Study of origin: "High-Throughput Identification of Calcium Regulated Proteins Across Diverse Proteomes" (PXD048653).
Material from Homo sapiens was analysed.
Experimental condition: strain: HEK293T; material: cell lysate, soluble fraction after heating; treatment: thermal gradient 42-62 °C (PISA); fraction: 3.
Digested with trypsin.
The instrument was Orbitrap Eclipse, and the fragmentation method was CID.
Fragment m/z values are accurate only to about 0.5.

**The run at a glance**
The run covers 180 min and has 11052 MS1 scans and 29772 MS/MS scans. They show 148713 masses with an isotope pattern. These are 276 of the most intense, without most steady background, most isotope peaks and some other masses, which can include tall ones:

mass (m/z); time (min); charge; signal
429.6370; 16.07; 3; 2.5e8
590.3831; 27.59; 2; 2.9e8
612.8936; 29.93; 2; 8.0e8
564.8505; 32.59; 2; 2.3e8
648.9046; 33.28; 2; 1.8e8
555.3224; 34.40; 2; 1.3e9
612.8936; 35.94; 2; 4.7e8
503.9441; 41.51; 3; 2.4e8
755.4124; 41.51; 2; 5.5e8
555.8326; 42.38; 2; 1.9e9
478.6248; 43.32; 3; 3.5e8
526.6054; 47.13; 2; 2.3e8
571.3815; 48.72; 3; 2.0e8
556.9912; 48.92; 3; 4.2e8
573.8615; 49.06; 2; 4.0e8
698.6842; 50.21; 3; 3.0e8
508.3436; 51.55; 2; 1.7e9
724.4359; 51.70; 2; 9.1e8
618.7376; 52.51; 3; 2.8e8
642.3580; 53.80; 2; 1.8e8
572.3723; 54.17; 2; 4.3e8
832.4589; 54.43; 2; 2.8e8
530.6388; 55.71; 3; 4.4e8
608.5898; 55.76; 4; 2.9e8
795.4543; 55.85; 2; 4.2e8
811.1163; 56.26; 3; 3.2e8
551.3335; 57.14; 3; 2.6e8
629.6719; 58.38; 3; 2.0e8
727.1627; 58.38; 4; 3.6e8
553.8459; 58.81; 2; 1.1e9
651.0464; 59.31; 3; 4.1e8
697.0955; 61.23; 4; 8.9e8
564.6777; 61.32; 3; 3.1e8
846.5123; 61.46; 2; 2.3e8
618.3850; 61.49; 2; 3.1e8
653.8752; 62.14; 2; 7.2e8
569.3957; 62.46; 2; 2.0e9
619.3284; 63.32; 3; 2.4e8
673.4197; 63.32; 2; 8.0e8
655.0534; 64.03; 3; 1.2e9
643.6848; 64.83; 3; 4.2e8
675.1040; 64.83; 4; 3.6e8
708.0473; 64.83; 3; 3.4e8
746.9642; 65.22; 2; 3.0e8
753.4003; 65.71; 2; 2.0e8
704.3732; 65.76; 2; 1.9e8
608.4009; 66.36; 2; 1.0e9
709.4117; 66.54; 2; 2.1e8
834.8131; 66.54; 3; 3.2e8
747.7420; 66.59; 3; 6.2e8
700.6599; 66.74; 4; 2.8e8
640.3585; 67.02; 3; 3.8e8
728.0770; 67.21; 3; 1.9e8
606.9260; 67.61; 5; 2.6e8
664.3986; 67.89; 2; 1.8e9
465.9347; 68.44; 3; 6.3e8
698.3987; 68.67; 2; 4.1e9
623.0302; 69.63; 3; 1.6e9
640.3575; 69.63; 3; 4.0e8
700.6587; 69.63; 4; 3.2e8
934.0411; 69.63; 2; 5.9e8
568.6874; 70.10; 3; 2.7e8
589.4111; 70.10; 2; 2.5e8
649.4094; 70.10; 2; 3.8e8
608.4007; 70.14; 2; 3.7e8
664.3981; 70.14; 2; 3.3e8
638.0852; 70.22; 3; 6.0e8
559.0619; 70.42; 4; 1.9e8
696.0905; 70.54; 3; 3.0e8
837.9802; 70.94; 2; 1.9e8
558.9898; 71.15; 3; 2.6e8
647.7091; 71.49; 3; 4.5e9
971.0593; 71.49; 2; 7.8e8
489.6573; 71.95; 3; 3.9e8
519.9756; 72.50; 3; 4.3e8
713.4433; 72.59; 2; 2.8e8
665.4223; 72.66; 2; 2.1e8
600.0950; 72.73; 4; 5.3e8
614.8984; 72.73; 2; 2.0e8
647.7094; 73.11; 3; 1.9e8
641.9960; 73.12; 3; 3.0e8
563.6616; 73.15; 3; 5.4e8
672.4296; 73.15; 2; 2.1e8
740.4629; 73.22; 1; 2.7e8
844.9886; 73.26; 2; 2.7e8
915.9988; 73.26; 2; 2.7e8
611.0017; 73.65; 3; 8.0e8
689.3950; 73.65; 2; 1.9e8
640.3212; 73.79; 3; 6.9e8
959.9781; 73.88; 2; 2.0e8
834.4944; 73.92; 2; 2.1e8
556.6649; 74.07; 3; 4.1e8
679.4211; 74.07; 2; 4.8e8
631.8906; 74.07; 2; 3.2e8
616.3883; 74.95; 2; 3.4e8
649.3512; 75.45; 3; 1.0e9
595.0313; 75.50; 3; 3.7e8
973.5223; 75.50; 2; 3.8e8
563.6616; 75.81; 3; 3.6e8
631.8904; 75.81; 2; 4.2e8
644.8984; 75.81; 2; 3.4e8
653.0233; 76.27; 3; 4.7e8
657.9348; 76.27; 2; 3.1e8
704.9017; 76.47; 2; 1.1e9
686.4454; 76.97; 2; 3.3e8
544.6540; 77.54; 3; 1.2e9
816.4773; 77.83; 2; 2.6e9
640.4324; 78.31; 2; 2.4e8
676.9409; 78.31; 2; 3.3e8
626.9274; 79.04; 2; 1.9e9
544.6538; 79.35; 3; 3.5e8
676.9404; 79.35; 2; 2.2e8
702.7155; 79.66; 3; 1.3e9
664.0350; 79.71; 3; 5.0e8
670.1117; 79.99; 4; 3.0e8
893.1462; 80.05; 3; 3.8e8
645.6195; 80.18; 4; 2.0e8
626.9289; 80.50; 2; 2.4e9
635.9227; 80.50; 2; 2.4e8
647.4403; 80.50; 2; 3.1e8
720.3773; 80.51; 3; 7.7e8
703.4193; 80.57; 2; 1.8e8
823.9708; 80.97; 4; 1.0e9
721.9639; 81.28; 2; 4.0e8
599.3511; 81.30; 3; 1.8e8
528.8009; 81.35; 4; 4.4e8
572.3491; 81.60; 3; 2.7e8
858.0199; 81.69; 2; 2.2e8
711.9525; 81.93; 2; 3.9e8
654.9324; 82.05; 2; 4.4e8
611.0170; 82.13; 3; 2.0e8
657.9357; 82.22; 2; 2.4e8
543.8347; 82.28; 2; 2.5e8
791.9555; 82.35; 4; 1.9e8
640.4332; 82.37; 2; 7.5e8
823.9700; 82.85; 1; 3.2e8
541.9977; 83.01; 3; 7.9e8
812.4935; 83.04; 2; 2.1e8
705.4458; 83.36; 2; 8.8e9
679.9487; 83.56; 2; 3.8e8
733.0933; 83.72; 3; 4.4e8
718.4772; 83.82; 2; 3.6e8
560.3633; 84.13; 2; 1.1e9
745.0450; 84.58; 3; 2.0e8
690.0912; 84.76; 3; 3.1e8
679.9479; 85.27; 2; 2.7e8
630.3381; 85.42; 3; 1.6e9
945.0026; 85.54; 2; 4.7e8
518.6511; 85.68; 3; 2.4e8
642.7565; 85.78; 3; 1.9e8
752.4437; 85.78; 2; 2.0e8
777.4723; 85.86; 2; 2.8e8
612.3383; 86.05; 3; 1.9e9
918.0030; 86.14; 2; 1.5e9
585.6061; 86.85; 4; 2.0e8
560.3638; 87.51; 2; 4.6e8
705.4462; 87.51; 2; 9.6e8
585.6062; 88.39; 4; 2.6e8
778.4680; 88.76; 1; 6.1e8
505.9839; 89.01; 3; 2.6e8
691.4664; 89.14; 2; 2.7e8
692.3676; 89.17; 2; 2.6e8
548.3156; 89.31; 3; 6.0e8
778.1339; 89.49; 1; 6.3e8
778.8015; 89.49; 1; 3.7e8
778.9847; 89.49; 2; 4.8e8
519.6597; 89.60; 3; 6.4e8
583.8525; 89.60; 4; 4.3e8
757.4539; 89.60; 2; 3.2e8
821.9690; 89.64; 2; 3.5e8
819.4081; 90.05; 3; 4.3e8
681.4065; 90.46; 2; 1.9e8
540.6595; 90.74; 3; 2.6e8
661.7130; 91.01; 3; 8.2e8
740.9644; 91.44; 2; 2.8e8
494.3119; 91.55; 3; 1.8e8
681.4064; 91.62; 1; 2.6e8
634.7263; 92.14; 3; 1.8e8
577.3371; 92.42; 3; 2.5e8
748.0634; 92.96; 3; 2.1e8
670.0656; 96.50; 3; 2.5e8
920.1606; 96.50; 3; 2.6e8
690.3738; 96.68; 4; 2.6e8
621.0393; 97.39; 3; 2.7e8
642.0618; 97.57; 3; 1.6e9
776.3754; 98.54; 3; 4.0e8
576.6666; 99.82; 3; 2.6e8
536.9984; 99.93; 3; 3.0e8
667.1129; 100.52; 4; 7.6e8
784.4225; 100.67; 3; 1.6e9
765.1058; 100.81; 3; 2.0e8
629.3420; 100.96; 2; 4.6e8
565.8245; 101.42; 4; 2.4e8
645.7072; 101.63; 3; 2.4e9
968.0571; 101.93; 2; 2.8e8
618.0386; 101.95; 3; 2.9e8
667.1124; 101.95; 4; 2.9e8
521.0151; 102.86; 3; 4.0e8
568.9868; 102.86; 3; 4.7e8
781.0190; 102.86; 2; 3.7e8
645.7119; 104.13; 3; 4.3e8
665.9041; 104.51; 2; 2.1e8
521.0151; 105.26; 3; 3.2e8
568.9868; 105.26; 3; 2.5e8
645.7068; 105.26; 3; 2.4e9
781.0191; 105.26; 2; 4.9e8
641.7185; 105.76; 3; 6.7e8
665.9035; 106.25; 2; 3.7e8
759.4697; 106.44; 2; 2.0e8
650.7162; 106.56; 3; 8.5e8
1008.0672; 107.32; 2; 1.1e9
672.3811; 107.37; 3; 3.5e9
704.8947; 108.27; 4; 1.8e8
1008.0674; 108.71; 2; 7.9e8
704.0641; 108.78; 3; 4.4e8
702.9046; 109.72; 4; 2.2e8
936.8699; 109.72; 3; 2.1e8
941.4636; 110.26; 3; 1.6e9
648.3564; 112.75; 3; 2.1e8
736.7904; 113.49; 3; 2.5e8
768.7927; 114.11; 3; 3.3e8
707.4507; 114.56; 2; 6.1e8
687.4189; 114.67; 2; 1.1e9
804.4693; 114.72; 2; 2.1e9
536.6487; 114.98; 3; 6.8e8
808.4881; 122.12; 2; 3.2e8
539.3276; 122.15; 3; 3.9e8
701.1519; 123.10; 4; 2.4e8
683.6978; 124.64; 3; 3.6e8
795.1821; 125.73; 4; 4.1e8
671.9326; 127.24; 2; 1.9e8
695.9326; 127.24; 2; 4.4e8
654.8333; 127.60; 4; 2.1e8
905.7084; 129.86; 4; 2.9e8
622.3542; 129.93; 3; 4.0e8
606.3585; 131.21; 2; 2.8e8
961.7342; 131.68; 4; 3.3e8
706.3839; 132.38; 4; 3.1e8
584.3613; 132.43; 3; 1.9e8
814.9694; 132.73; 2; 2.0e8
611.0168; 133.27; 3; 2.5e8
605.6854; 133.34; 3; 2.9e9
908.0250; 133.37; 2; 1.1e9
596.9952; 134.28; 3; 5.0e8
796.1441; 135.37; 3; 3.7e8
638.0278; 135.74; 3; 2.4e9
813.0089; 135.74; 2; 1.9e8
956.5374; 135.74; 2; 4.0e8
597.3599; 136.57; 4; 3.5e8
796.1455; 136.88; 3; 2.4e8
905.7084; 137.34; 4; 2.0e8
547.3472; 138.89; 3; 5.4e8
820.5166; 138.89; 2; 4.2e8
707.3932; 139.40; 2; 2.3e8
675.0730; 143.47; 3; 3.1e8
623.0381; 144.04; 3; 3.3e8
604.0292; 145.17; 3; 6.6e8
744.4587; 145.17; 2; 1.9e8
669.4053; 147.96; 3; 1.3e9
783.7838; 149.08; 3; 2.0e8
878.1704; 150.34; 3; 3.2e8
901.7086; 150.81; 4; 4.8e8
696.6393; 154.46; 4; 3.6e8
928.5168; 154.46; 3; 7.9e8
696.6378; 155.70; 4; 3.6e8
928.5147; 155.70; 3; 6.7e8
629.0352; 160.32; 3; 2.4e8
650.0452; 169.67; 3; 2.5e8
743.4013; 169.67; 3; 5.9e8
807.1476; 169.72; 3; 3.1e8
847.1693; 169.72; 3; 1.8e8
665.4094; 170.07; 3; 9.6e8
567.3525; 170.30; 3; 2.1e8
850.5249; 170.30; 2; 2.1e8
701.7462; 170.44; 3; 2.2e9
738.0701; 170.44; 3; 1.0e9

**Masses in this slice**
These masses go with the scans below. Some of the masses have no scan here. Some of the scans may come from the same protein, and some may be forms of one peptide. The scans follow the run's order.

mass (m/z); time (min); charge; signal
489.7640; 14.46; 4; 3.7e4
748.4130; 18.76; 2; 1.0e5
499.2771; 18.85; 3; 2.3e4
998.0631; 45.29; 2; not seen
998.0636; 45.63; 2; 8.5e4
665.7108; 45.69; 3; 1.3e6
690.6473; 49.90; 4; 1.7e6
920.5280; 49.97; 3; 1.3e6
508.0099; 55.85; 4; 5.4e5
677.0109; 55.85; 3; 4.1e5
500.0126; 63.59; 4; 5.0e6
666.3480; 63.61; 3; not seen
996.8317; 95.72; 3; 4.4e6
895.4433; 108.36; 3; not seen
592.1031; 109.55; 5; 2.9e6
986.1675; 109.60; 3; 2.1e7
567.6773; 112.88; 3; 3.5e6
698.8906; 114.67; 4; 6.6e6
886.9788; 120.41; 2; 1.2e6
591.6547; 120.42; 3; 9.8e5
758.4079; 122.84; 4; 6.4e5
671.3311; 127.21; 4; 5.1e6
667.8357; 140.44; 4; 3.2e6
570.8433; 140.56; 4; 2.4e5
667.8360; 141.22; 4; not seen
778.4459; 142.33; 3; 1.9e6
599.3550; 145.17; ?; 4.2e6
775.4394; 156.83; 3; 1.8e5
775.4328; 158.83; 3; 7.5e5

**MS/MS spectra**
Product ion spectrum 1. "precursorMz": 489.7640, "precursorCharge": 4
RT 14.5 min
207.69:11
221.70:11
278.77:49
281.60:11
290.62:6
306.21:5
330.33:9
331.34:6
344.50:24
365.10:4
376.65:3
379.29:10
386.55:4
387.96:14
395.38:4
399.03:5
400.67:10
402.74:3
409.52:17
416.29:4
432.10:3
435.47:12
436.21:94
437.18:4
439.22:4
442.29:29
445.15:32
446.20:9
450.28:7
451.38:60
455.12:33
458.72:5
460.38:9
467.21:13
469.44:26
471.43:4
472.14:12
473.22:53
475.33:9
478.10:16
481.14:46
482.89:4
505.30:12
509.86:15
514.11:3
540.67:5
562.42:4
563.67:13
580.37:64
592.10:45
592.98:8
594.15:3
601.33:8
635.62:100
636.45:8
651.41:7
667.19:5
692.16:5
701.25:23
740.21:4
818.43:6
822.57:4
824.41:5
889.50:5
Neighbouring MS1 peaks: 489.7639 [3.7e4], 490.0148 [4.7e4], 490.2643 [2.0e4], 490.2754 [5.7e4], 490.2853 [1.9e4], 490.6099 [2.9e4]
Labelled peaks: b1++ 221.70; b2++ 278.77; b3++ 344.50; b4++ 387.96; b1+ 442.29; b6++ 445.15; y7++ 563.67; y8++ 592.10; y9++ 635.62; y10++ 701.25
Peptide call: (tmtpro)-HNMSGGEFQGK(tmtpro)R
Confidence in the match: 85%
Other contenders: none

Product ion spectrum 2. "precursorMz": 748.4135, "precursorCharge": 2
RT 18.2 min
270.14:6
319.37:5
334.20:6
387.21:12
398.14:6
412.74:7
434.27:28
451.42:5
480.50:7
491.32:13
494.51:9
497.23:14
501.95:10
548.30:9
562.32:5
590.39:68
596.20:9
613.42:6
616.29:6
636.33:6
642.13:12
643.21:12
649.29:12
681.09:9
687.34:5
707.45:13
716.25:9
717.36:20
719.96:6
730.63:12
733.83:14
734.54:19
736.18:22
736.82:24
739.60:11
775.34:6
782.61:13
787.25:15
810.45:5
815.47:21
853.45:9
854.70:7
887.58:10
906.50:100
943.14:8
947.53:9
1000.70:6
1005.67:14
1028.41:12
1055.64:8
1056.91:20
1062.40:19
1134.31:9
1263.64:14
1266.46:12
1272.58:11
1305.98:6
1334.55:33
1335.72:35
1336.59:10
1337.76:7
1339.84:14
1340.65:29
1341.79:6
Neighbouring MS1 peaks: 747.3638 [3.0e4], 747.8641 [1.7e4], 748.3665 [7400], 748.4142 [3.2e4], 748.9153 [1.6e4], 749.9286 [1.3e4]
Labelled peaks: b1+ 434.27; b2+ 491.32; y5+ 497.23; a3+ 562.32; b3+ 590.39; b4+ 687.34; p-H2O++ 739.60; b5+ 815.47; y9+ 906.50; y10+ 1005.67
Peptide call: (tmtpro)-EGVPQPSGPPAR
Confidence in the match: 99%
Other contenders: none

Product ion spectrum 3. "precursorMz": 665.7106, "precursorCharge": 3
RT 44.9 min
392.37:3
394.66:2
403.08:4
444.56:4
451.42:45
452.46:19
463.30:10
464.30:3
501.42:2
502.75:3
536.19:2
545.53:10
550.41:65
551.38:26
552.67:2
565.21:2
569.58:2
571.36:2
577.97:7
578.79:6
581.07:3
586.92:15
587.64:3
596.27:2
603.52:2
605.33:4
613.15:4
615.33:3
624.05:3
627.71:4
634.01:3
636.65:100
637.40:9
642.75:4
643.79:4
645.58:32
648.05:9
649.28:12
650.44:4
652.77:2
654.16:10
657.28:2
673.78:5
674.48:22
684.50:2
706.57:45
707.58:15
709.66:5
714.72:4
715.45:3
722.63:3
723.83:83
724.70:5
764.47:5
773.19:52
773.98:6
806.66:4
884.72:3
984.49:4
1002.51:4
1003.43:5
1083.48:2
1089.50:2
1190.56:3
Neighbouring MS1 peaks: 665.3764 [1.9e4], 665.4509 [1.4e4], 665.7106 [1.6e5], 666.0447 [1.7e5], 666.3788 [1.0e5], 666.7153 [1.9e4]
Labelled peaks: b1+ 392.37; y1+ 451.42; b2+ 463.30; b2+ iso1 464.30; b8++ or y8-H2O++ 545.53; y2+ 550.41; y2+ iso1 551.38; b9-H2O++ 586.92; b10-H2O++ 636.65; b10++ 645.58; y3+ 649.28; y3+ iso1 650.44; y4+ 706.57; y4+ iso1 707.58; b12++ 723.83; b13++ 773.19; b7+ 1002.51; b8+ 1089.50; b9+ 1190.56
Peptide call: (tmtpro)-SAPPC(cam)ANSTVGVVK(tmtpro)
Confidence in the match: 99%
Other contenders: none

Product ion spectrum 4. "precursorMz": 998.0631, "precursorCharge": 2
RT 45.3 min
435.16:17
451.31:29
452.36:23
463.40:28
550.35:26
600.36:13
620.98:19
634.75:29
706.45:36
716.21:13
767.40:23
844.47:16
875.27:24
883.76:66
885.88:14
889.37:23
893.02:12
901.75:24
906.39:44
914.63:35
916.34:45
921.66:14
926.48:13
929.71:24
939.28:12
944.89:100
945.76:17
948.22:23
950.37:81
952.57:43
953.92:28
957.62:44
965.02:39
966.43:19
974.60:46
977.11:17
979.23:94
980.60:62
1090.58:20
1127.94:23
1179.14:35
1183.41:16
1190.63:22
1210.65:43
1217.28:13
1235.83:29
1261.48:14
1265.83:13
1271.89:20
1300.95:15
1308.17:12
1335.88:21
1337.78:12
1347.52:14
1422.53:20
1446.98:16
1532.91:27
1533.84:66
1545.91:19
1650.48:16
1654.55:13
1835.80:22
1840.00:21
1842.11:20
The same neutral mass as scan 3, in a different charge state and at about the same time. Recurring here: that scan's b2+, b9+, y1+, y2+ and y4+.
Labelled peaks: a2+ 435.16; y1+ 451.31; b2+ 463.40; y2+ 550.35; y4+ 706.45; y6+ 906.39; y8-NH3+ 1090.58; b9+ 1190.63; y12+ 1532.91
Peptide call: (tmtpro)-SAPPC(cam)ANSTVGVVK(tmtpro)
Confidence in the match: 90%
Other contenders: none

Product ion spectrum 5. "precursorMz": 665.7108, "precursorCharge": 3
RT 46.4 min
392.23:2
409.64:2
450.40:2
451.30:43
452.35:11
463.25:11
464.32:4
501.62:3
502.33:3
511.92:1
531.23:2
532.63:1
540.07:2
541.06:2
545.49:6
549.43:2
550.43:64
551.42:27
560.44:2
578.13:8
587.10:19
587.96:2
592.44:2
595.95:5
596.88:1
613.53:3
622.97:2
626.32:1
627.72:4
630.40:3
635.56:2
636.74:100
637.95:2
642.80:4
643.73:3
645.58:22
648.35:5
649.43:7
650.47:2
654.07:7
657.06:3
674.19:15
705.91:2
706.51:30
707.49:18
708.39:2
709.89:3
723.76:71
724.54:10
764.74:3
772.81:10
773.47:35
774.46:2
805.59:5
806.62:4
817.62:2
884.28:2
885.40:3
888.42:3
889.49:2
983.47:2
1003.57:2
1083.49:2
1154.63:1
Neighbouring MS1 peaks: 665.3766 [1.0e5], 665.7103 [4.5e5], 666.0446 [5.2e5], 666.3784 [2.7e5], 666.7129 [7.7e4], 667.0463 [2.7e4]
Same precursor as scan 3, but 2 min later. Recurring here: that scan's b2+, b10++, b12++, b13++, y1+, y2+, y3+ and y4+.
Labelled peaks: b1+ 392.23; y1+ 451.30; y1+ iso1 452.35; b2+ 463.25; b2+ iso1 464.32; y2+ 550.43; y2+ iso1 551.42; b9++ 595.95; b10++ 645.58; y3+ 649.43; y3+ iso1 650.47; b11++ 674.19; y4+ 706.51; b12++ 723.76; b13++ 772.81; y5+ 805.59; b6+ 888.42; b6+ iso1 889.49
Peptide call: (tmtpro)-SAPPC(cam)ANSTVGVVK(tmtpro)
Confidence in the match: 99%
Other contenders: none

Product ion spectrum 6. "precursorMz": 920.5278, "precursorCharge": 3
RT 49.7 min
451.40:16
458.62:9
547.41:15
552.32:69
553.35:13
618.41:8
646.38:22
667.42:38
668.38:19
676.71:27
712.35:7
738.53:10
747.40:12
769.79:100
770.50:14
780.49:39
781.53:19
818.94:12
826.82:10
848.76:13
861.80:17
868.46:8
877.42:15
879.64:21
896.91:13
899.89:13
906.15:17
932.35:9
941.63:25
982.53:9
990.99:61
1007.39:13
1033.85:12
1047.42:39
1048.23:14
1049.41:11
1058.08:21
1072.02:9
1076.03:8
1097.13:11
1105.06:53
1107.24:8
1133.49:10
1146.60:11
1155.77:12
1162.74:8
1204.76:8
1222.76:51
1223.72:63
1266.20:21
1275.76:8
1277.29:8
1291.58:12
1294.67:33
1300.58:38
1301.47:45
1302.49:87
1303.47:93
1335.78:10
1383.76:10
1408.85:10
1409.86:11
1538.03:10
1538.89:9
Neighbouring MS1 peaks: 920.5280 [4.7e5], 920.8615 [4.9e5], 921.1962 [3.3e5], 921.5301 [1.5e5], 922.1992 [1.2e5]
Labelled peaks: y1+ 451.40; b2+ 547.41; y2+ 552.32; y2+ iso1 553.35; a3+ 618.41; b3+ 646.38; y3+ 667.42; y3+ iso1 668.38; b7++ 676.71; b8++ 712.35; y16+++ 738.53; b4+ 747.40; b9++ 769.79; y4+ 780.49; y4+ iso1 781.53; b11++ 826.82; b12++ 877.42; y5+ 879.64; b14++ 990.99; y14++ 1007.39; b15++ 1047.42; y15++ 1058.08; b16++ 1105.06; y16++ 1107.24; b17-NH3++ or b17-H2O++ 1146.60; y9-H2O+ 1204.76; y9+ 1222.76; y11+ 1408.85; y11+ iso1 1409.86; b9+ 1538.03; b9+ iso1 1538.89
Peptide call: (tmtpro)-NQVTATK(tmtpro)ADGGTQVIDTK(tmtpro)
Confidence in the match: 99%
Other contenders: none

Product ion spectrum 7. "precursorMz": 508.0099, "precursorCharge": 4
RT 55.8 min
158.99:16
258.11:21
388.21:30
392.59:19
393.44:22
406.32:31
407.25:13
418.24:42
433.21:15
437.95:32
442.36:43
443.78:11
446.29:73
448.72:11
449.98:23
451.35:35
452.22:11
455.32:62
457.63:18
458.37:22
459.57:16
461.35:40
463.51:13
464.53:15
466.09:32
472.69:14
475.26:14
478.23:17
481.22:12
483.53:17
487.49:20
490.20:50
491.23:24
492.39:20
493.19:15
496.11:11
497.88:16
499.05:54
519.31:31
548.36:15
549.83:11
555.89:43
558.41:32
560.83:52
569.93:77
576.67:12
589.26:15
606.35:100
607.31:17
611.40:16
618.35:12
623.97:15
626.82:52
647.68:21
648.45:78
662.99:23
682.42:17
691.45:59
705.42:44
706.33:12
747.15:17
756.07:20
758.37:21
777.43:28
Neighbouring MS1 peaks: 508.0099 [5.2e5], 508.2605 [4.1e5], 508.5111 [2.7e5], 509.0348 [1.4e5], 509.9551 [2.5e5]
Labelled peaks: imm W 158.99; y3+ 388.21; b1+ 406.32; b8+++ 442.36; y6++ 446.29; y10+++ 461.35; b2+ 519.31; y8++ 558.41; b7++ 569.93; y4+ 606.35; y4+ iso1 607.31; y9++ 626.82; b3+ 648.45; b8++ 662.99; y10++ 691.45; y5+ 705.42; y5+ iso1 706.33; y11++ 756.07; b4+ 777.43
Peptide call: (tmtpro)-TLEEHSHWVW(diox)NVR
Confidence in the match: 90%
Other contenders: none

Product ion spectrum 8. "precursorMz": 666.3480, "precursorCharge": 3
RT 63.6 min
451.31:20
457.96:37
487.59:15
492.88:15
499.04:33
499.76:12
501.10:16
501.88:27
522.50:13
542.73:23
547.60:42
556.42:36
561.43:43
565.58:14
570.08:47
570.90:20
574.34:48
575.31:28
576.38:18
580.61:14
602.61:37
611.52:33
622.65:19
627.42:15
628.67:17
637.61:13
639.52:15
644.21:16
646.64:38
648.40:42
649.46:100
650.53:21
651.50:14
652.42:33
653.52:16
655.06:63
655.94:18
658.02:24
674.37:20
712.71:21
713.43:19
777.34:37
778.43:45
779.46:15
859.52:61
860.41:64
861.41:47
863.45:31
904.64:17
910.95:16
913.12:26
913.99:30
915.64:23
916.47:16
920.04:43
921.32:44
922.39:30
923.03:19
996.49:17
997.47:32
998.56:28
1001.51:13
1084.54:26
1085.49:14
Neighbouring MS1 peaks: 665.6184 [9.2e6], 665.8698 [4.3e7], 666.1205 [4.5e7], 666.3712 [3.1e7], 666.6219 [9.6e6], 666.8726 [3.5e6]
Relative to scan 7, the neutral mass is about 31.99 Da lighter. Recurring here: that scan's b3+, b4+ and b7++. Shifted by that mass: that scan's y4+ to 574.34.
Labelled peaks: b5++ 457.96; y7++ 499.04; b7++ 570.08; y4+ 574.34; b3+ 648.40; b9++ 712.71; b4+ 777.34; y6+ 859.52; y7+ 996.49; b6+ 1001.51
Peptide call: (tmtpro)-TLEEHSHWVWNVR
Confidence in the match: 95%
Other contenders: none

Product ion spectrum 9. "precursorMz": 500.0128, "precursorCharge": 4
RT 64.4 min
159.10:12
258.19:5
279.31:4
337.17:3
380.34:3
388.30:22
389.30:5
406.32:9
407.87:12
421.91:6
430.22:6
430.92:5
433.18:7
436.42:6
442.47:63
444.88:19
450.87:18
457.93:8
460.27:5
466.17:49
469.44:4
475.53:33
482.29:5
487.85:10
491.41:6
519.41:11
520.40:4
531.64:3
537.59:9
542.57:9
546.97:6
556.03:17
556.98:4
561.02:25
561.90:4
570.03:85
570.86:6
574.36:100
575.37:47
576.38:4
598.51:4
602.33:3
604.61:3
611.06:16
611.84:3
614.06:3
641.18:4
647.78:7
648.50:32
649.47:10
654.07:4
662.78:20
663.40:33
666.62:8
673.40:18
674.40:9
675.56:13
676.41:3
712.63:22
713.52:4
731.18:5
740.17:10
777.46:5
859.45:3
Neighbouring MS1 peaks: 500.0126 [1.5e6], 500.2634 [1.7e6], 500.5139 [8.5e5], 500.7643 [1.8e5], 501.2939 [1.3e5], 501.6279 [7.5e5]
The same neutral mass as scan 8, at another charge. Shared peaks include scan 8's b3+, b4+, b7++, b9++, y4+ and y6+.
Labelled peaks: imm W 159.10; y3+ 388.30; y3+ iso1 389.30; b1+ 406.32; y9+++ 407.87; y6++ 430.22; b8+++ 442.47; y10+++ 450.87; b9+++ 475.53; a2+ 491.41; b2+ 519.41; b2+ iso1 520.40; b10+++ 537.59; y8++ 542.57; b7-H2O++ 561.02; b7++ 570.03; y4+ 574.36; y4+ iso1 575.37; y9++ 611.06; b3+ 648.50; b3+ iso1 649.47; b8++ 662.78; y5+ 673.40; y5+ iso1 674.40; y10++ 675.56; b9++ 712.63; y11++ 740.17; b4+ 777.46; y6+ 859.45
Peptide call: (tmtpro)-TLEEHSHWVWNVR
Confidence in the match: 99%
Other contenders: none

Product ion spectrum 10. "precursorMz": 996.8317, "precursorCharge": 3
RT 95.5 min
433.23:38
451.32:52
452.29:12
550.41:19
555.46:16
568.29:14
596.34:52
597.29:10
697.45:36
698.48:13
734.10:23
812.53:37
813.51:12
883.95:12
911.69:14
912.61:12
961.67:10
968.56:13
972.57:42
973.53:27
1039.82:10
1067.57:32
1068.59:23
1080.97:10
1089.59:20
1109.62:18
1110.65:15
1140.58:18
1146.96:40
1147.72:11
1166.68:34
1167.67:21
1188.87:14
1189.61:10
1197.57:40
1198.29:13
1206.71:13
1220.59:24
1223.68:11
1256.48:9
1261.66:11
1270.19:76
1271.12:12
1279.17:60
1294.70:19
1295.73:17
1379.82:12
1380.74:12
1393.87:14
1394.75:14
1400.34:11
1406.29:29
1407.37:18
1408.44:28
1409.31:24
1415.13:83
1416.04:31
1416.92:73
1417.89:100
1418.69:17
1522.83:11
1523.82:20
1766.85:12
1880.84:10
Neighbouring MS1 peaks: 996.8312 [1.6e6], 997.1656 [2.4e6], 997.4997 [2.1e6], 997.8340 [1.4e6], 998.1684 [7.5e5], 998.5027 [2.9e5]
Labelled peaks: b1+ 433.23; y1+ 451.32; y1+ iso1 452.29; y2+ 550.41; y6++ 555.46; a2+ 568.29; b2+ 596.34; b2+ iso1 597.29; y3+ 697.45; y3+ iso1 698.48; y9++ 734.10; y4+ 812.53; y4+ iso1 813.51; y13++ 961.67; b5+ 968.56; y5+ 972.57; y5+ iso1 973.53; y15++ 1039.82; b6+ 1067.57; b6+ iso1 1068.59; y6+ 1109.62; y6+ iso1 1110.65; b16++ 1146.96; b7+ 1166.68; b7+ iso1 1167.67; y17++ 1197.57; y7+ 1223.68; b8+ 1294.70; b8+ iso1 1295.73; b9+ 1393.87; b9+ iso1 1394.75; b10+ 1522.83
Peptide call: (tmtpro)-QYPW(diox)GVVQVENENHC(cam)DFVK(tmtpro)
Confidence in the match: 85%
Other contenders: none

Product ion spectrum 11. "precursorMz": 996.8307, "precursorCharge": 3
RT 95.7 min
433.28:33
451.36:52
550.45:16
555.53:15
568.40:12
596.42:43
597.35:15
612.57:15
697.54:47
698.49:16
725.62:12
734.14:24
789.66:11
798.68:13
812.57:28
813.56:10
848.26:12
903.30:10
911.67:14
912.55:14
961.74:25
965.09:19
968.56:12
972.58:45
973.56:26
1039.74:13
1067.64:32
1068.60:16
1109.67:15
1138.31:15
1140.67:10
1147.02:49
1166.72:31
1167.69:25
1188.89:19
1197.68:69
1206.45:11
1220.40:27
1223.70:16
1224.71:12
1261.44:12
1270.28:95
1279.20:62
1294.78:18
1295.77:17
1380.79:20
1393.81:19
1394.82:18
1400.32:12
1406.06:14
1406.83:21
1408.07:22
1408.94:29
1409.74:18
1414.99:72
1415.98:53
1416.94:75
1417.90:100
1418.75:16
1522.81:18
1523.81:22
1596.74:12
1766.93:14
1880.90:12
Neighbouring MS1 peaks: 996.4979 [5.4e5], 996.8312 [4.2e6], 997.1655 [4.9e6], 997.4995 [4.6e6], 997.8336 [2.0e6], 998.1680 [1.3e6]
The same precursor as scan 10 and at about the same time. Shared peaks include that scan's y4+, y5+, y6+, y6++, y7+, y9++, y13++ and y15++.
Labelled peaks: b1+ 433.28; y1+ 451.36; y2+ 550.45; y6++ 555.53; a2+ 568.40; b2+ 596.42; b2+ iso1 597.35; y7++ 612.57; y3+ 697.54; y3+ iso1 698.49; y9++ 734.14; y10-H2O++ 789.66; y10++ or y17+++ 798.68; y4+ 812.57; y4+ iso1 813.56; y11++ 848.26; y13++ 961.74; b5+ 968.56; y5+ 972.58; y5+ iso1 973.56; y15++ 1039.74; b6+ 1067.64; b6+ iso1 1068.60; y6+ 1109.67; b16++ 1147.02; b7+ 1166.72; b7+ iso1 1167.69; b17++ 1220.40; y7+ 1223.70; y7+ iso1 1224.71; b8+ 1294.78; b8+ iso1 1295.77; b9+ 1393.81; b9+ iso1 1394.82; b10+ 1522.81
Peptide call: (tmtpro)-QYPW(diox)GVVQVENENHC(cam)DFVK(tmtpro)
Confidence in the match: 85%
Other contenders: none

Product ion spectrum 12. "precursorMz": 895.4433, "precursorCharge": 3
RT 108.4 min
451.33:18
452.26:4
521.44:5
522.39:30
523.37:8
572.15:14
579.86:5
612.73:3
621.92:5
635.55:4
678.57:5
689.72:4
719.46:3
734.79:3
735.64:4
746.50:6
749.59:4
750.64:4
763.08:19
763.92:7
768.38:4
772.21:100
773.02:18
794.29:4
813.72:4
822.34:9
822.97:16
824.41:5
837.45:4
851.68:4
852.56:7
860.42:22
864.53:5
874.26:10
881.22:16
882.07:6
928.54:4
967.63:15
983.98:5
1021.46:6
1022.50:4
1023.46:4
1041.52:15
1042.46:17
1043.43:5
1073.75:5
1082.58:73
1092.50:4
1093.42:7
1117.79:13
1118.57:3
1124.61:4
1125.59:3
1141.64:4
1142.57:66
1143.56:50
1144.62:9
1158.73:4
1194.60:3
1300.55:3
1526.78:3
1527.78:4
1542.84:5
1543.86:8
Labelled peaks: y1+ 451.33; y2+ 522.39; y2+ iso1 523.37; y7++ 579.86; y3+ 635.55; y4+ 749.59; y11-H2O++ 763.08; b4+ 768.38; y11++ 772.21; y12++ 822.34; b12++ 837.45; y5+ 864.53; b5+ 928.54; b6-H2O+ 1023.46; b6+ 1041.52; b17++ 1117.79; b7-H2O+ 1124.61; y7-NH3+ 1141.64; b7+ 1142.57; b7+ iso1 1143.56; y7+ 1158.73; b11+ 1526.78; b11+ iso1 1527.78; y11+ 1542.84
Peptide call: (tmtpro)-FDSNC(cam)ITPGTEFM(ox)DNLAK(tmtpro)
Confidence in the match: 99%
Other contenders: none

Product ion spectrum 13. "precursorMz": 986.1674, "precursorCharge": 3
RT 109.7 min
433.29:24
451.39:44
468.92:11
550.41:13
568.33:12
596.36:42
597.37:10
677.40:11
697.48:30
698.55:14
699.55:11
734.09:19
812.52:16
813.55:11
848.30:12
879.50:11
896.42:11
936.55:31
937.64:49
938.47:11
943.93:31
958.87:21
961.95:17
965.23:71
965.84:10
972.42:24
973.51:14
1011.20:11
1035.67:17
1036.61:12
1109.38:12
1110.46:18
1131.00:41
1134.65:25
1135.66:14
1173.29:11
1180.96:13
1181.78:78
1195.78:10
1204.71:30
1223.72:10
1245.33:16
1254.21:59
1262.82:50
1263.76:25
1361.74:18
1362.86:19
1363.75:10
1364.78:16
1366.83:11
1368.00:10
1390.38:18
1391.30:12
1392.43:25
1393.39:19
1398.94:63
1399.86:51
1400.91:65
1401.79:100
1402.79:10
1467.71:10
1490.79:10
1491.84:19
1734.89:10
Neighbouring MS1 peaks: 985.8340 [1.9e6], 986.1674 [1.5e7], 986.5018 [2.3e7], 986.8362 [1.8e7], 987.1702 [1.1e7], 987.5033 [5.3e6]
Against scan 11, this peptide measures about 31.99 Da lighter. Recurring here: that scan's y2+, y3+, y4+, y5+, y7+, y9++, y11++ and y13++. Moved by the same mass: that scan's b5+ to 936.55, b6+ to 1035.67, b7+ to 1134.65, b9+ to 1361.74, b10+ to 1490.79.
Labelled peaks: b1+ 433.29; y1+ 451.39; b5++ 468.92; y2+ 550.41; a2+ 568.33; b2+ 596.36; b2+ iso1 597.37; y3+ 697.48; y3+ iso1 698.55; y9++ 734.09; y4+ 812.52; y11++ 848.30; b4+ 879.50; b5+ 936.55; y13++ 961.95; y5+ 972.42; y5+ iso1 973.51; y14++ 1011.20; b6+ 1035.67; b6+ iso1 1036.61; b16++ 1131.00; b7+ 1134.65; b7+ iso1 1135.66; y17++ 1180.96; y7+ 1223.72; y18++ 1262.82; b9+ 1361.74; b9+ iso1 1362.86; b10+ 1490.79
Peptide call: (tmtpro)-QYPWGVVQVENENHC(cam)DFVK(tmtpro)
Confidence in the match: 99%
Other contenders: none

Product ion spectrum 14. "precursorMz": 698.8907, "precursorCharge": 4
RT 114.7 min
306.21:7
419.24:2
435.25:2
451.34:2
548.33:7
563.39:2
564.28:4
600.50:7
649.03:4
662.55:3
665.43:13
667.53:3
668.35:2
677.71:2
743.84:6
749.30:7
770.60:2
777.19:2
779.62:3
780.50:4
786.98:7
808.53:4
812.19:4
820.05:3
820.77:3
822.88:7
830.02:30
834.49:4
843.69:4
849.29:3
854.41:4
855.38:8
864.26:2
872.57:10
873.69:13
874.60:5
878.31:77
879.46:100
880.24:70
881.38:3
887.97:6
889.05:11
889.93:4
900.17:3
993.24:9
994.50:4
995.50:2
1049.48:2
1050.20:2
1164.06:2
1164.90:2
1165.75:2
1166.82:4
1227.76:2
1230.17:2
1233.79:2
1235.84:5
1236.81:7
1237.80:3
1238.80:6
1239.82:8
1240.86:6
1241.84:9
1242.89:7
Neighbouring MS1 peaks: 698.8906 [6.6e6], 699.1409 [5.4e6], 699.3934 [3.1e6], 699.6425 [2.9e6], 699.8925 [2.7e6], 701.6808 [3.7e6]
Labelled peaks: y2+ 306.21; b1+ 419.24; y3+ 435.25; b2+ 548.33; y4+ 564.28; y7++ 779.62; b4+ 808.53; b13+++ 830.02; y8++ 843.69; b14+++ 873.69; y9++ 900.17; y11++ 993.24; b6+ 994.50; b6+ iso1 995.50
Peptide call: (tmtpro)-NEFLGELQK(tmtpro)K(tmtpro)EEEMR
Confidence in the match: 99%
Other contenders: none

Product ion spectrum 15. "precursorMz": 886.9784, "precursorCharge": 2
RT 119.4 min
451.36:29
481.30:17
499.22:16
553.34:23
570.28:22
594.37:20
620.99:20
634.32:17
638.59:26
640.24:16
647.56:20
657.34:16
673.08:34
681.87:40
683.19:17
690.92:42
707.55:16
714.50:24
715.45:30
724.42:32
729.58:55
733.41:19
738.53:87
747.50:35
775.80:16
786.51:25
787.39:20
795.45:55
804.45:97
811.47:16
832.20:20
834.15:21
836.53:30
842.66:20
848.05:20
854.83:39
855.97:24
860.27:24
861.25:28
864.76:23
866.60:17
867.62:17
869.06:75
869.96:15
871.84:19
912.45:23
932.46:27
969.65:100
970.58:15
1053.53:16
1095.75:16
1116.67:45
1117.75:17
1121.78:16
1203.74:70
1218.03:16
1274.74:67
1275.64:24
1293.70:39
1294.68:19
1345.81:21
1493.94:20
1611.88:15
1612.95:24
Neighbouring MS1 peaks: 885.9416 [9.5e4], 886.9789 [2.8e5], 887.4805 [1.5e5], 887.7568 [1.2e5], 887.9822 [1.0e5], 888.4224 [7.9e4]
Labelled peaks: b5-H2O+ 481.30; b5+ 499.22; b6-NH3+ 553.34; b6+ 570.28; b7-NH3+ 640.24; b10++ 647.56; b7+ 657.34; b11++ 690.92; b12++ 747.50; b8+ 804.45; y5+ 912.45; y6+ 969.65; y6+ iso1 970.58; y7+ 1116.67; y7+ iso1 1117.75; y8+ 1203.74; y9+ 1274.74; y9+ iso1 1275.64; b10+ 1293.70; b10+ iso1 1294.68; y10+ 1345.81; b12+ 1493.94
Peptide call: EANLAASFGK(tmtpro)SINF
Confidence in the match: 99%
Other contenders: none

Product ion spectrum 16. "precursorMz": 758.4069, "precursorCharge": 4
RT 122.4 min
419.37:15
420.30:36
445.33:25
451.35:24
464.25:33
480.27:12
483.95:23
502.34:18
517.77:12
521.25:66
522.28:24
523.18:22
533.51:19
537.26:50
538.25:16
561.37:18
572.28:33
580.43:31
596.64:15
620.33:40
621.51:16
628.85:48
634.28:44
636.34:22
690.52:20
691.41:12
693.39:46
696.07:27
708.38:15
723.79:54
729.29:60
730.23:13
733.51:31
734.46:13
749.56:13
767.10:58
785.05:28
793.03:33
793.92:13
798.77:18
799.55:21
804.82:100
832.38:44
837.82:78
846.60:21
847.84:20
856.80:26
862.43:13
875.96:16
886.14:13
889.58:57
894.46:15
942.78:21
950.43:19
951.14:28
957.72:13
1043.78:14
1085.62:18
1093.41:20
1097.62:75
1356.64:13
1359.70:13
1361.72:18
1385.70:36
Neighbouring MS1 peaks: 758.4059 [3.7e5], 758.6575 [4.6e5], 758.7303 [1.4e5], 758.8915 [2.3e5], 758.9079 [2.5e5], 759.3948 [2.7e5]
Labelled peaks: y4+ 464.25; y5+ 521.25; y5+ iso1 522.28; y6+ 620.33; y6+ iso1 621.51; y14++ 723.79; y7+ 733.51; y7+ iso1 734.46; b9++ 793.03; y8+ 846.60; y22+++ 886.14; b12++ 950.43; b14++ 1043.78; b15++ 1093.41; y18++ 1097.62; y13+ 1359.70
Peptide call: (tmtpro)-AM(ox)QDAEVSK(tmtpro)SDIGEVILVGGMTR
Confidence in the match: 99%
Other contenders: none

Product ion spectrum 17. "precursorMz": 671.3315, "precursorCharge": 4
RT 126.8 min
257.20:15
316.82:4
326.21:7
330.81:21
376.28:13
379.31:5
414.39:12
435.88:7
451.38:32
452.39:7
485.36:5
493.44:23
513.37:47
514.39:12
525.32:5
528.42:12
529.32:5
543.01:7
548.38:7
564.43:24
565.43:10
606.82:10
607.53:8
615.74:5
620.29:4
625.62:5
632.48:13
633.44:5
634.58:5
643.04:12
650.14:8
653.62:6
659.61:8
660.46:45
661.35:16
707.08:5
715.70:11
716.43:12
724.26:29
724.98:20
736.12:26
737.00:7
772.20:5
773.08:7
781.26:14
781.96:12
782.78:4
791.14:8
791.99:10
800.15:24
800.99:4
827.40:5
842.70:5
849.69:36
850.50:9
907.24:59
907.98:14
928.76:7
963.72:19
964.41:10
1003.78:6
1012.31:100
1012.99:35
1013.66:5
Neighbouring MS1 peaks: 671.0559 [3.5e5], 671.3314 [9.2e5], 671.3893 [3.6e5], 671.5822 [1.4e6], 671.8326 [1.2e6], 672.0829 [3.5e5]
Labelled peaks: b2++ 257.20; b3++ 330.81; b1+ 376.28; b4++ 379.31; y6++ 414.39; b5++ 435.88; a2+ 485.36; b6++ 493.44; b2+ 513.37; b2+ iso1 514.39; y8++ 528.42; b7++ 543.01; b8++ 606.82; a3+ 632.48; y10++ or y15+++ 643.04; b3+ 660.46; b3+ iso1 661.35; y17+++ 724.26; y11++ 736.12; y12++ 800.15; y6+ 827.40; y13++ 849.69; y14++ 907.24; b13++ 928.76; y15++ 963.72; y16++ 1012.31
Peptide call: (tmtpro)-AHFPLDVQWNDLDYMDSRR
Confidence in the match: 99%
Other contenders: none

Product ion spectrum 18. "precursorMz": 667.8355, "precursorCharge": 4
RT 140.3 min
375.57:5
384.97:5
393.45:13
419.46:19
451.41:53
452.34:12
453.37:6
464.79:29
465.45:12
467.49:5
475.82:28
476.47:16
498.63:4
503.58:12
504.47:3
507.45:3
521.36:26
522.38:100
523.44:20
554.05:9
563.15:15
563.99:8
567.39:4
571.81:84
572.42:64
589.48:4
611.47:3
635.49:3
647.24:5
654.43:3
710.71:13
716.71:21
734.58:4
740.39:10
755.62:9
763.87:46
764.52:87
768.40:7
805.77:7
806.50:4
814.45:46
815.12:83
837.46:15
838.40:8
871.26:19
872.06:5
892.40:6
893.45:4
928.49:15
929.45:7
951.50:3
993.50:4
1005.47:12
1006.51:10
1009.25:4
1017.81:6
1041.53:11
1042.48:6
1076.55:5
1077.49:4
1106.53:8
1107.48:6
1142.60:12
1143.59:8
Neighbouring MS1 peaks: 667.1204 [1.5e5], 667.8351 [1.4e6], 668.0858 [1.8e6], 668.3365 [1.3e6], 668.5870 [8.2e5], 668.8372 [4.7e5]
Relative to scan 12, the neutral mass is about 16.00 Da lighter. Recurring here: that scan's b4+, b5+, b6+, b12++, y1+, y2+ and y3+. Shifted by that mass, divided by the ion's charge: scan 12's y12++ to 814.45.
Labelled peaks: y1+ 451.41; b5++ 464.79; b6++ 521.36; y2+ 522.38; y2+ iso1 523.44; b2+ 567.39; y7++ or b7++ 571.81; y3+ 635.49; b3+ 654.43; a4+ 740.39; b11++ or y11++ 763.87; b4+ 768.40; y12++ 814.45; b12++ 837.46; y13++ 871.26; b5+ 928.49; b5+ iso1 929.45; b6+ 1041.53; b6+ iso1 1042.48; b7+ or y7+ 1142.60
Peptide call: (tmtpro)-FDSNC(cam)ITPGTEFMDNLAK(tmtpro)
Confidence in the match: 99%
Other contenders: none

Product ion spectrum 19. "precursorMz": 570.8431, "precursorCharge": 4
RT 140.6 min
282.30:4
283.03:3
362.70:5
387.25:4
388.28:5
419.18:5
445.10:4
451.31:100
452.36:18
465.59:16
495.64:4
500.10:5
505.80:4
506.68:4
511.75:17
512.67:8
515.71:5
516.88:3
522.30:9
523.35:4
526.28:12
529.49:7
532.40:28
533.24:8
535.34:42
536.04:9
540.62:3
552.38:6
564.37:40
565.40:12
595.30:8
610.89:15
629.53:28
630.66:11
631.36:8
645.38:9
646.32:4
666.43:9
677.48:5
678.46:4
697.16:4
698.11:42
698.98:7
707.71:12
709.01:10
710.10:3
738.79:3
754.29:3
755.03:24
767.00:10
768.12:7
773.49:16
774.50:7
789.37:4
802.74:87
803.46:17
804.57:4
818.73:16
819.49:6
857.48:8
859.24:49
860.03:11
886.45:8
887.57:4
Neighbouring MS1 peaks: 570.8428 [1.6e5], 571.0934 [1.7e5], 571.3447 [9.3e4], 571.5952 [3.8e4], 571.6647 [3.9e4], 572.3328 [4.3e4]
Labelled peaks: b1+ 419.18; y1+ 451.31; y1+ iso1 452.36; b2+ 532.40; b2+ iso1 533.24; y2+ 564.37; y2+ iso1 565.40; y9++ 629.53; b3+ 645.38; b3+ iso1 646.32; y3+ 677.48; y10++ 698.11; b11++ 767.00; b4+ 773.49; b4+ iso1 774.50; b12++ 802.74; y12++ 818.73; b13++ 859.24
Peptide call: (tmtpro)-NILQLHDLTTGALLK(tmtpro) with a sodium ion in place of a proton (+21.982 Da) (unlocalised)
Confidence in the match: 90%
Other contenders: none

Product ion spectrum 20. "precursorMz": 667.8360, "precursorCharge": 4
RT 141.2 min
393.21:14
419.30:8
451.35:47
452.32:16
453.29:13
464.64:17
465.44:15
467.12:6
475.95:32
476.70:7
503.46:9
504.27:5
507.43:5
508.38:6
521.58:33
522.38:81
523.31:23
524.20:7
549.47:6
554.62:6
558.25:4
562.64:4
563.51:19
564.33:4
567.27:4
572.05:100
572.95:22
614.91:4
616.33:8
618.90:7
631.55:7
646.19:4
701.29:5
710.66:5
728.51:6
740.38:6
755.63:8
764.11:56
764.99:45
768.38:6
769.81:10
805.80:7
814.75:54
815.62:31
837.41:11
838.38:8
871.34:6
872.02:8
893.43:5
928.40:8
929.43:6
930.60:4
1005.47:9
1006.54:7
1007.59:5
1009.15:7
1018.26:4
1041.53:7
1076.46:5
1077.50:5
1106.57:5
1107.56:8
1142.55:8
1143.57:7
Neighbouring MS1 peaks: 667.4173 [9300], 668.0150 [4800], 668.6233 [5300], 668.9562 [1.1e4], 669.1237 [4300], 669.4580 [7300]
The same precursor as scan 18. Shared peaks include that scan's b2+, b4+, b5+, b6+, b12++, y1+, y2+ and y12++.
Labelled peaks: y1+ 451.35; y2+ 522.38; y2+ iso1 523.31; b2+ 567.27; y7++ or b7++ 572.05; y11++ or b11++ 764.11; b4+ 768.38; y12++ 814.75; b12++ 837.41; b5+ 928.40; b6+ 1041.53
Peptide call: (tmtpro)-FDSNC(cam)ITPGTEFMDNLAK(tmtpro)
Confidence in the match: 99%
Other contenders: none

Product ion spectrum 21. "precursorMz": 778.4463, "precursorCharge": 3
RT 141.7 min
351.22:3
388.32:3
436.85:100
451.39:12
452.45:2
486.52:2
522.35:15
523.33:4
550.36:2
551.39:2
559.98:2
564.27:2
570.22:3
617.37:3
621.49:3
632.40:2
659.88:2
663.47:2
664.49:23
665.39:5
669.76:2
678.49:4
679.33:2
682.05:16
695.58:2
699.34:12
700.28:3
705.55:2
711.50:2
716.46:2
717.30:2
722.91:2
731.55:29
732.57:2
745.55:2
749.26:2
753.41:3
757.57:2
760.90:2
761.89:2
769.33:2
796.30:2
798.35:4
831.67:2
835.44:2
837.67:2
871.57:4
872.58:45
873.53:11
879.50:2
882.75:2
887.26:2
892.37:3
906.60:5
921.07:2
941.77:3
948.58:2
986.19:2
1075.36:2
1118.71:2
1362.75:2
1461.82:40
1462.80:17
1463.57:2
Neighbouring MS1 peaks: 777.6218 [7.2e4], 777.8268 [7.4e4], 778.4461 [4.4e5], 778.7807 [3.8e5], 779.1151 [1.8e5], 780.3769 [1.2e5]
Labelled peaks: y5++ 388.32; y6++ 436.85; y1+ 451.39; y2+ 522.35; b8++ 617.37; y3+ 621.49; b3+ 664.49; b3+ iso1 665.39; y4+ 678.49; y4+ iso1 679.33; b9++ 682.05; b10++ 731.55; y5-H2O+ 757.57; y6+ 872.58; y6+ iso1 873.53; b14++ 906.60; y15++ 941.77; b7+ 1118.71; b9+ 1362.75; b10+ 1461.82; b10+ iso1 1462.80
Peptide call: (tmtpro)-FVIPLDEDEVPPGVAK(tmtpro)
Confidence in the match: 99%
Other contenders: none

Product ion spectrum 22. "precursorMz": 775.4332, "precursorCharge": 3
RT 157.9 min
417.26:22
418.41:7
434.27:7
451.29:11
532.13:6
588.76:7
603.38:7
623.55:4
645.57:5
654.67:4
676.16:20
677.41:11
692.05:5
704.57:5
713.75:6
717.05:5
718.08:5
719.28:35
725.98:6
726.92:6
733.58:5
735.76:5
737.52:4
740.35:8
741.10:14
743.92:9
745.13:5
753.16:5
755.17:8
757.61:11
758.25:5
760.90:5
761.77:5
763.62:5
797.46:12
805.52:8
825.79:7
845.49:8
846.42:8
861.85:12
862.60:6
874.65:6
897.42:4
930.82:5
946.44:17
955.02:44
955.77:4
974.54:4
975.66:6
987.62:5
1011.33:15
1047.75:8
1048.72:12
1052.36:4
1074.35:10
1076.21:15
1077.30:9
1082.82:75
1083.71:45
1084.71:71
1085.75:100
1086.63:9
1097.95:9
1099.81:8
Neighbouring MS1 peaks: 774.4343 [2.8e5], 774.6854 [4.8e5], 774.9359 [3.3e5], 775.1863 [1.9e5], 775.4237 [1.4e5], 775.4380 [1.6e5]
Labelled peaks: y3+ 417.26; y3+ iso1 418.41; b1+ 434.27; y5+ 603.38; b6++ or b3+ 676.16; b7++ 740.35; b8++ 797.46; b4+ 805.52; y7+ 845.49; b9++ 861.85; y13++ 946.44; b11++ 955.02; y8+ 974.54; b12++ 1011.33
Peptide call: (tmtpro)-ELEELK(tmtpro)EIEADLER
Confidence in the match: 99%
Other contenders: none

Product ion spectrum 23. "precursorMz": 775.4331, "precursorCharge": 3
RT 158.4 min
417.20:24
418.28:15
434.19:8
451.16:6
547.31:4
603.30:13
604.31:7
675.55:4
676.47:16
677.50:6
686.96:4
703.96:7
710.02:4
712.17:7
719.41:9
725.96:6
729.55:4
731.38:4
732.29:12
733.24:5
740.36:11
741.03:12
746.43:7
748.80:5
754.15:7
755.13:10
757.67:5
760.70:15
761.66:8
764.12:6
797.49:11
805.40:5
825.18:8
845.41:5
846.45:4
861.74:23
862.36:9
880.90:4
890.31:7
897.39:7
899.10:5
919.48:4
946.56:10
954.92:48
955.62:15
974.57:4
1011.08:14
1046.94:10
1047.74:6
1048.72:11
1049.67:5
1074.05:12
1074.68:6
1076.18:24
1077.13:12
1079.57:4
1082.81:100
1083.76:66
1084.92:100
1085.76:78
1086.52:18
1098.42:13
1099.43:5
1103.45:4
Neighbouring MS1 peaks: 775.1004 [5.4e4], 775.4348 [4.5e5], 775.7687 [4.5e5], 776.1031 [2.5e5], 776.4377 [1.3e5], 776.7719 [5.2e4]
The same precursor as scan 22. The peaks in common include that scan's b7++, b9++, b11++, b12++, y3+, y5+, y7+ and y8+.
Labelled peaks: y3+ 417.20; b1+ 434.19; b2+ 547.31; y5+ 603.30; y5+ iso1 604.31; b3+ 676.47; b3+ iso1 677.50; y9++ 703.96; y6+ 732.29; y6+ iso1 733.24; b7++ 740.36; y10++ 760.70; b4+ 805.40; y11++ 825.18; y7+ 845.41; b9++ 861.74; b11++ 954.92; y8+ 974.57; b12++ 1011.08
Peptide call: (tmtpro)-ELEELK(tmtpro)EIEADLER
Confidence in the match: 99%
Other contenders: none

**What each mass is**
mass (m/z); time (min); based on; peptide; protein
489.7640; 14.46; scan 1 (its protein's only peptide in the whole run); (tmtpro)-HNMSGGEFQGK(tmtpro)R; MED1 (rests on one peptide)
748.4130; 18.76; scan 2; (tmtpro)-EGVPQPSGPPAR; ERCC1
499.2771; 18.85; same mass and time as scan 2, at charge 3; (tmtpro)-EGVPQPSGPPAR; ERCC1
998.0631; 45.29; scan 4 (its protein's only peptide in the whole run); (tmtpro)-SAPPC(cam)ANSTVGVVK(tmtpro); C2CD5 (rests on one peptide)
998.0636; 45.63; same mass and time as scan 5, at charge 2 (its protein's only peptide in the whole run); (tmtpro)-SAPPC(cam)ANSTVGVVK(tmtpro); C2CD5 (rests on one peptide)
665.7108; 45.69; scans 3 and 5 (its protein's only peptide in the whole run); (tmtpro)-SAPPC(cam)ANSTVGVVK(tmtpro); C2CD5 (rests on one peptide)
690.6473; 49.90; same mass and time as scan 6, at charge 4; (tmtpro)-NQVTATK(tmtpro)ADGGTQVIDTK(tmtpro); DLD
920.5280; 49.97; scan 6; (tmtpro)-NQVTATK(tmtpro)ADGGTQVIDTK(tmtpro); DLD
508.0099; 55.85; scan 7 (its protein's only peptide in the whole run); (tmtpro)-TLEEHSHWVW(diox)NVR; EIPR1 (rests on one peptide)
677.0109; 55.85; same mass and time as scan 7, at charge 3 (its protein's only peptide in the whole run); (tmtpro)-TLEEHSHWVW(diox)NVR; EIPR1 (rests on one peptide)
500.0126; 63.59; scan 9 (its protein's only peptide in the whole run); (tmtpro)-TLEEHSHWVWNVR; EIPR1 (rests on one peptide)
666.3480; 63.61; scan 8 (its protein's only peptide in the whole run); (tmtpro)-TLEEHSHWVWNVR; EIPR1 (rests on one peptide)
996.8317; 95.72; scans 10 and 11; (tmtpro)-QYPW(diox)GVVQVENENHC(cam)DFVK(tmtpro); SEPTIN11 (or a close relative)
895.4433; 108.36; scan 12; (tmtpro)-FDSNC(cam)ITPGTEFM(ox)DNLAK(tmtpro); XRN2
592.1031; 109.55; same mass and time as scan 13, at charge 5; (tmtpro)-QYPWGVVQVENENHC(cam)DFVK(tmtpro); SEPTIN11 (or a close relative)
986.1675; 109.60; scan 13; (tmtpro)-QYPWGVVQVENENHC(cam)DFVK(tmtpro); SEPTIN11 (or a close relative)
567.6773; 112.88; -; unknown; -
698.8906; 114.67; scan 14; (tmtpro)-NEFLGELQK(tmtpro)K(tmtpro)EEEMR; SEPTIN11 (or a close relative)
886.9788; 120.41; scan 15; EANLAASFGK(tmtpro)SINF; DLD
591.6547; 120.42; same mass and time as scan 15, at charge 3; EANLAASFGK(tmtpro)SINF; DLD
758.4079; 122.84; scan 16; (tmtpro)-AM(ox)QDAEVSK(tmtpro)SDIGEVILVGGMTR; HSPA9
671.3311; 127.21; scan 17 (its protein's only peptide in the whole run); (tmtpro)-AHFPLDVQWNDLDYMDSRR; GAA (rests on one peptide)
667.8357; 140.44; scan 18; (tmtpro)-FDSNC(cam)ITPGTEFMDNLAK(tmtpro); XRN2
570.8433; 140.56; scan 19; (tmtpro)-NILQLHDLTTGALLK(tmtpro) with a sodium ion in place of a proton (+21.982 Da) (unlocalised); PREP
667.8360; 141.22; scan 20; (tmtpro)-FDSNC(cam)ITPGTEFMDNLAK(tmtpro); XRN2
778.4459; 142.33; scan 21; (tmtpro)-FVIPLDEDEVPPGVAK(tmtpro); ERCC1
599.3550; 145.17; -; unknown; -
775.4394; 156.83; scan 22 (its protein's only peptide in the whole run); (tmtpro)-ELEELK(tmtpro)EIEADLER; SPC24 (rests on one peptide)
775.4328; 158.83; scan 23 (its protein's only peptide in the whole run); (tmtpro)-ELEELK(tmtpro)EIEADLER; SPC24 (rests on one peptide)

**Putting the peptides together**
- Scans 2 and 21: 2 peptides of DNA excision repair protein ERCC-1 (ERCC1, P07992). These scans cover residues 8-19 and 22-37 of its 297 residues.
- Scans 6 and 15: 2 peptides of Dihydrolipoyl dehydrogenase, mitochondrial (DLD, P09622). These scans cover residues 160-177 and 496-509 of its 509 residues.
- Scans 10, 11, 13 and 14: 2 peptides of Septin-11 (SEPTIN11, Q9NVA2). These scans cover residues 254-272 and 328-342 of its 429 residues. Each could also come from a close relative.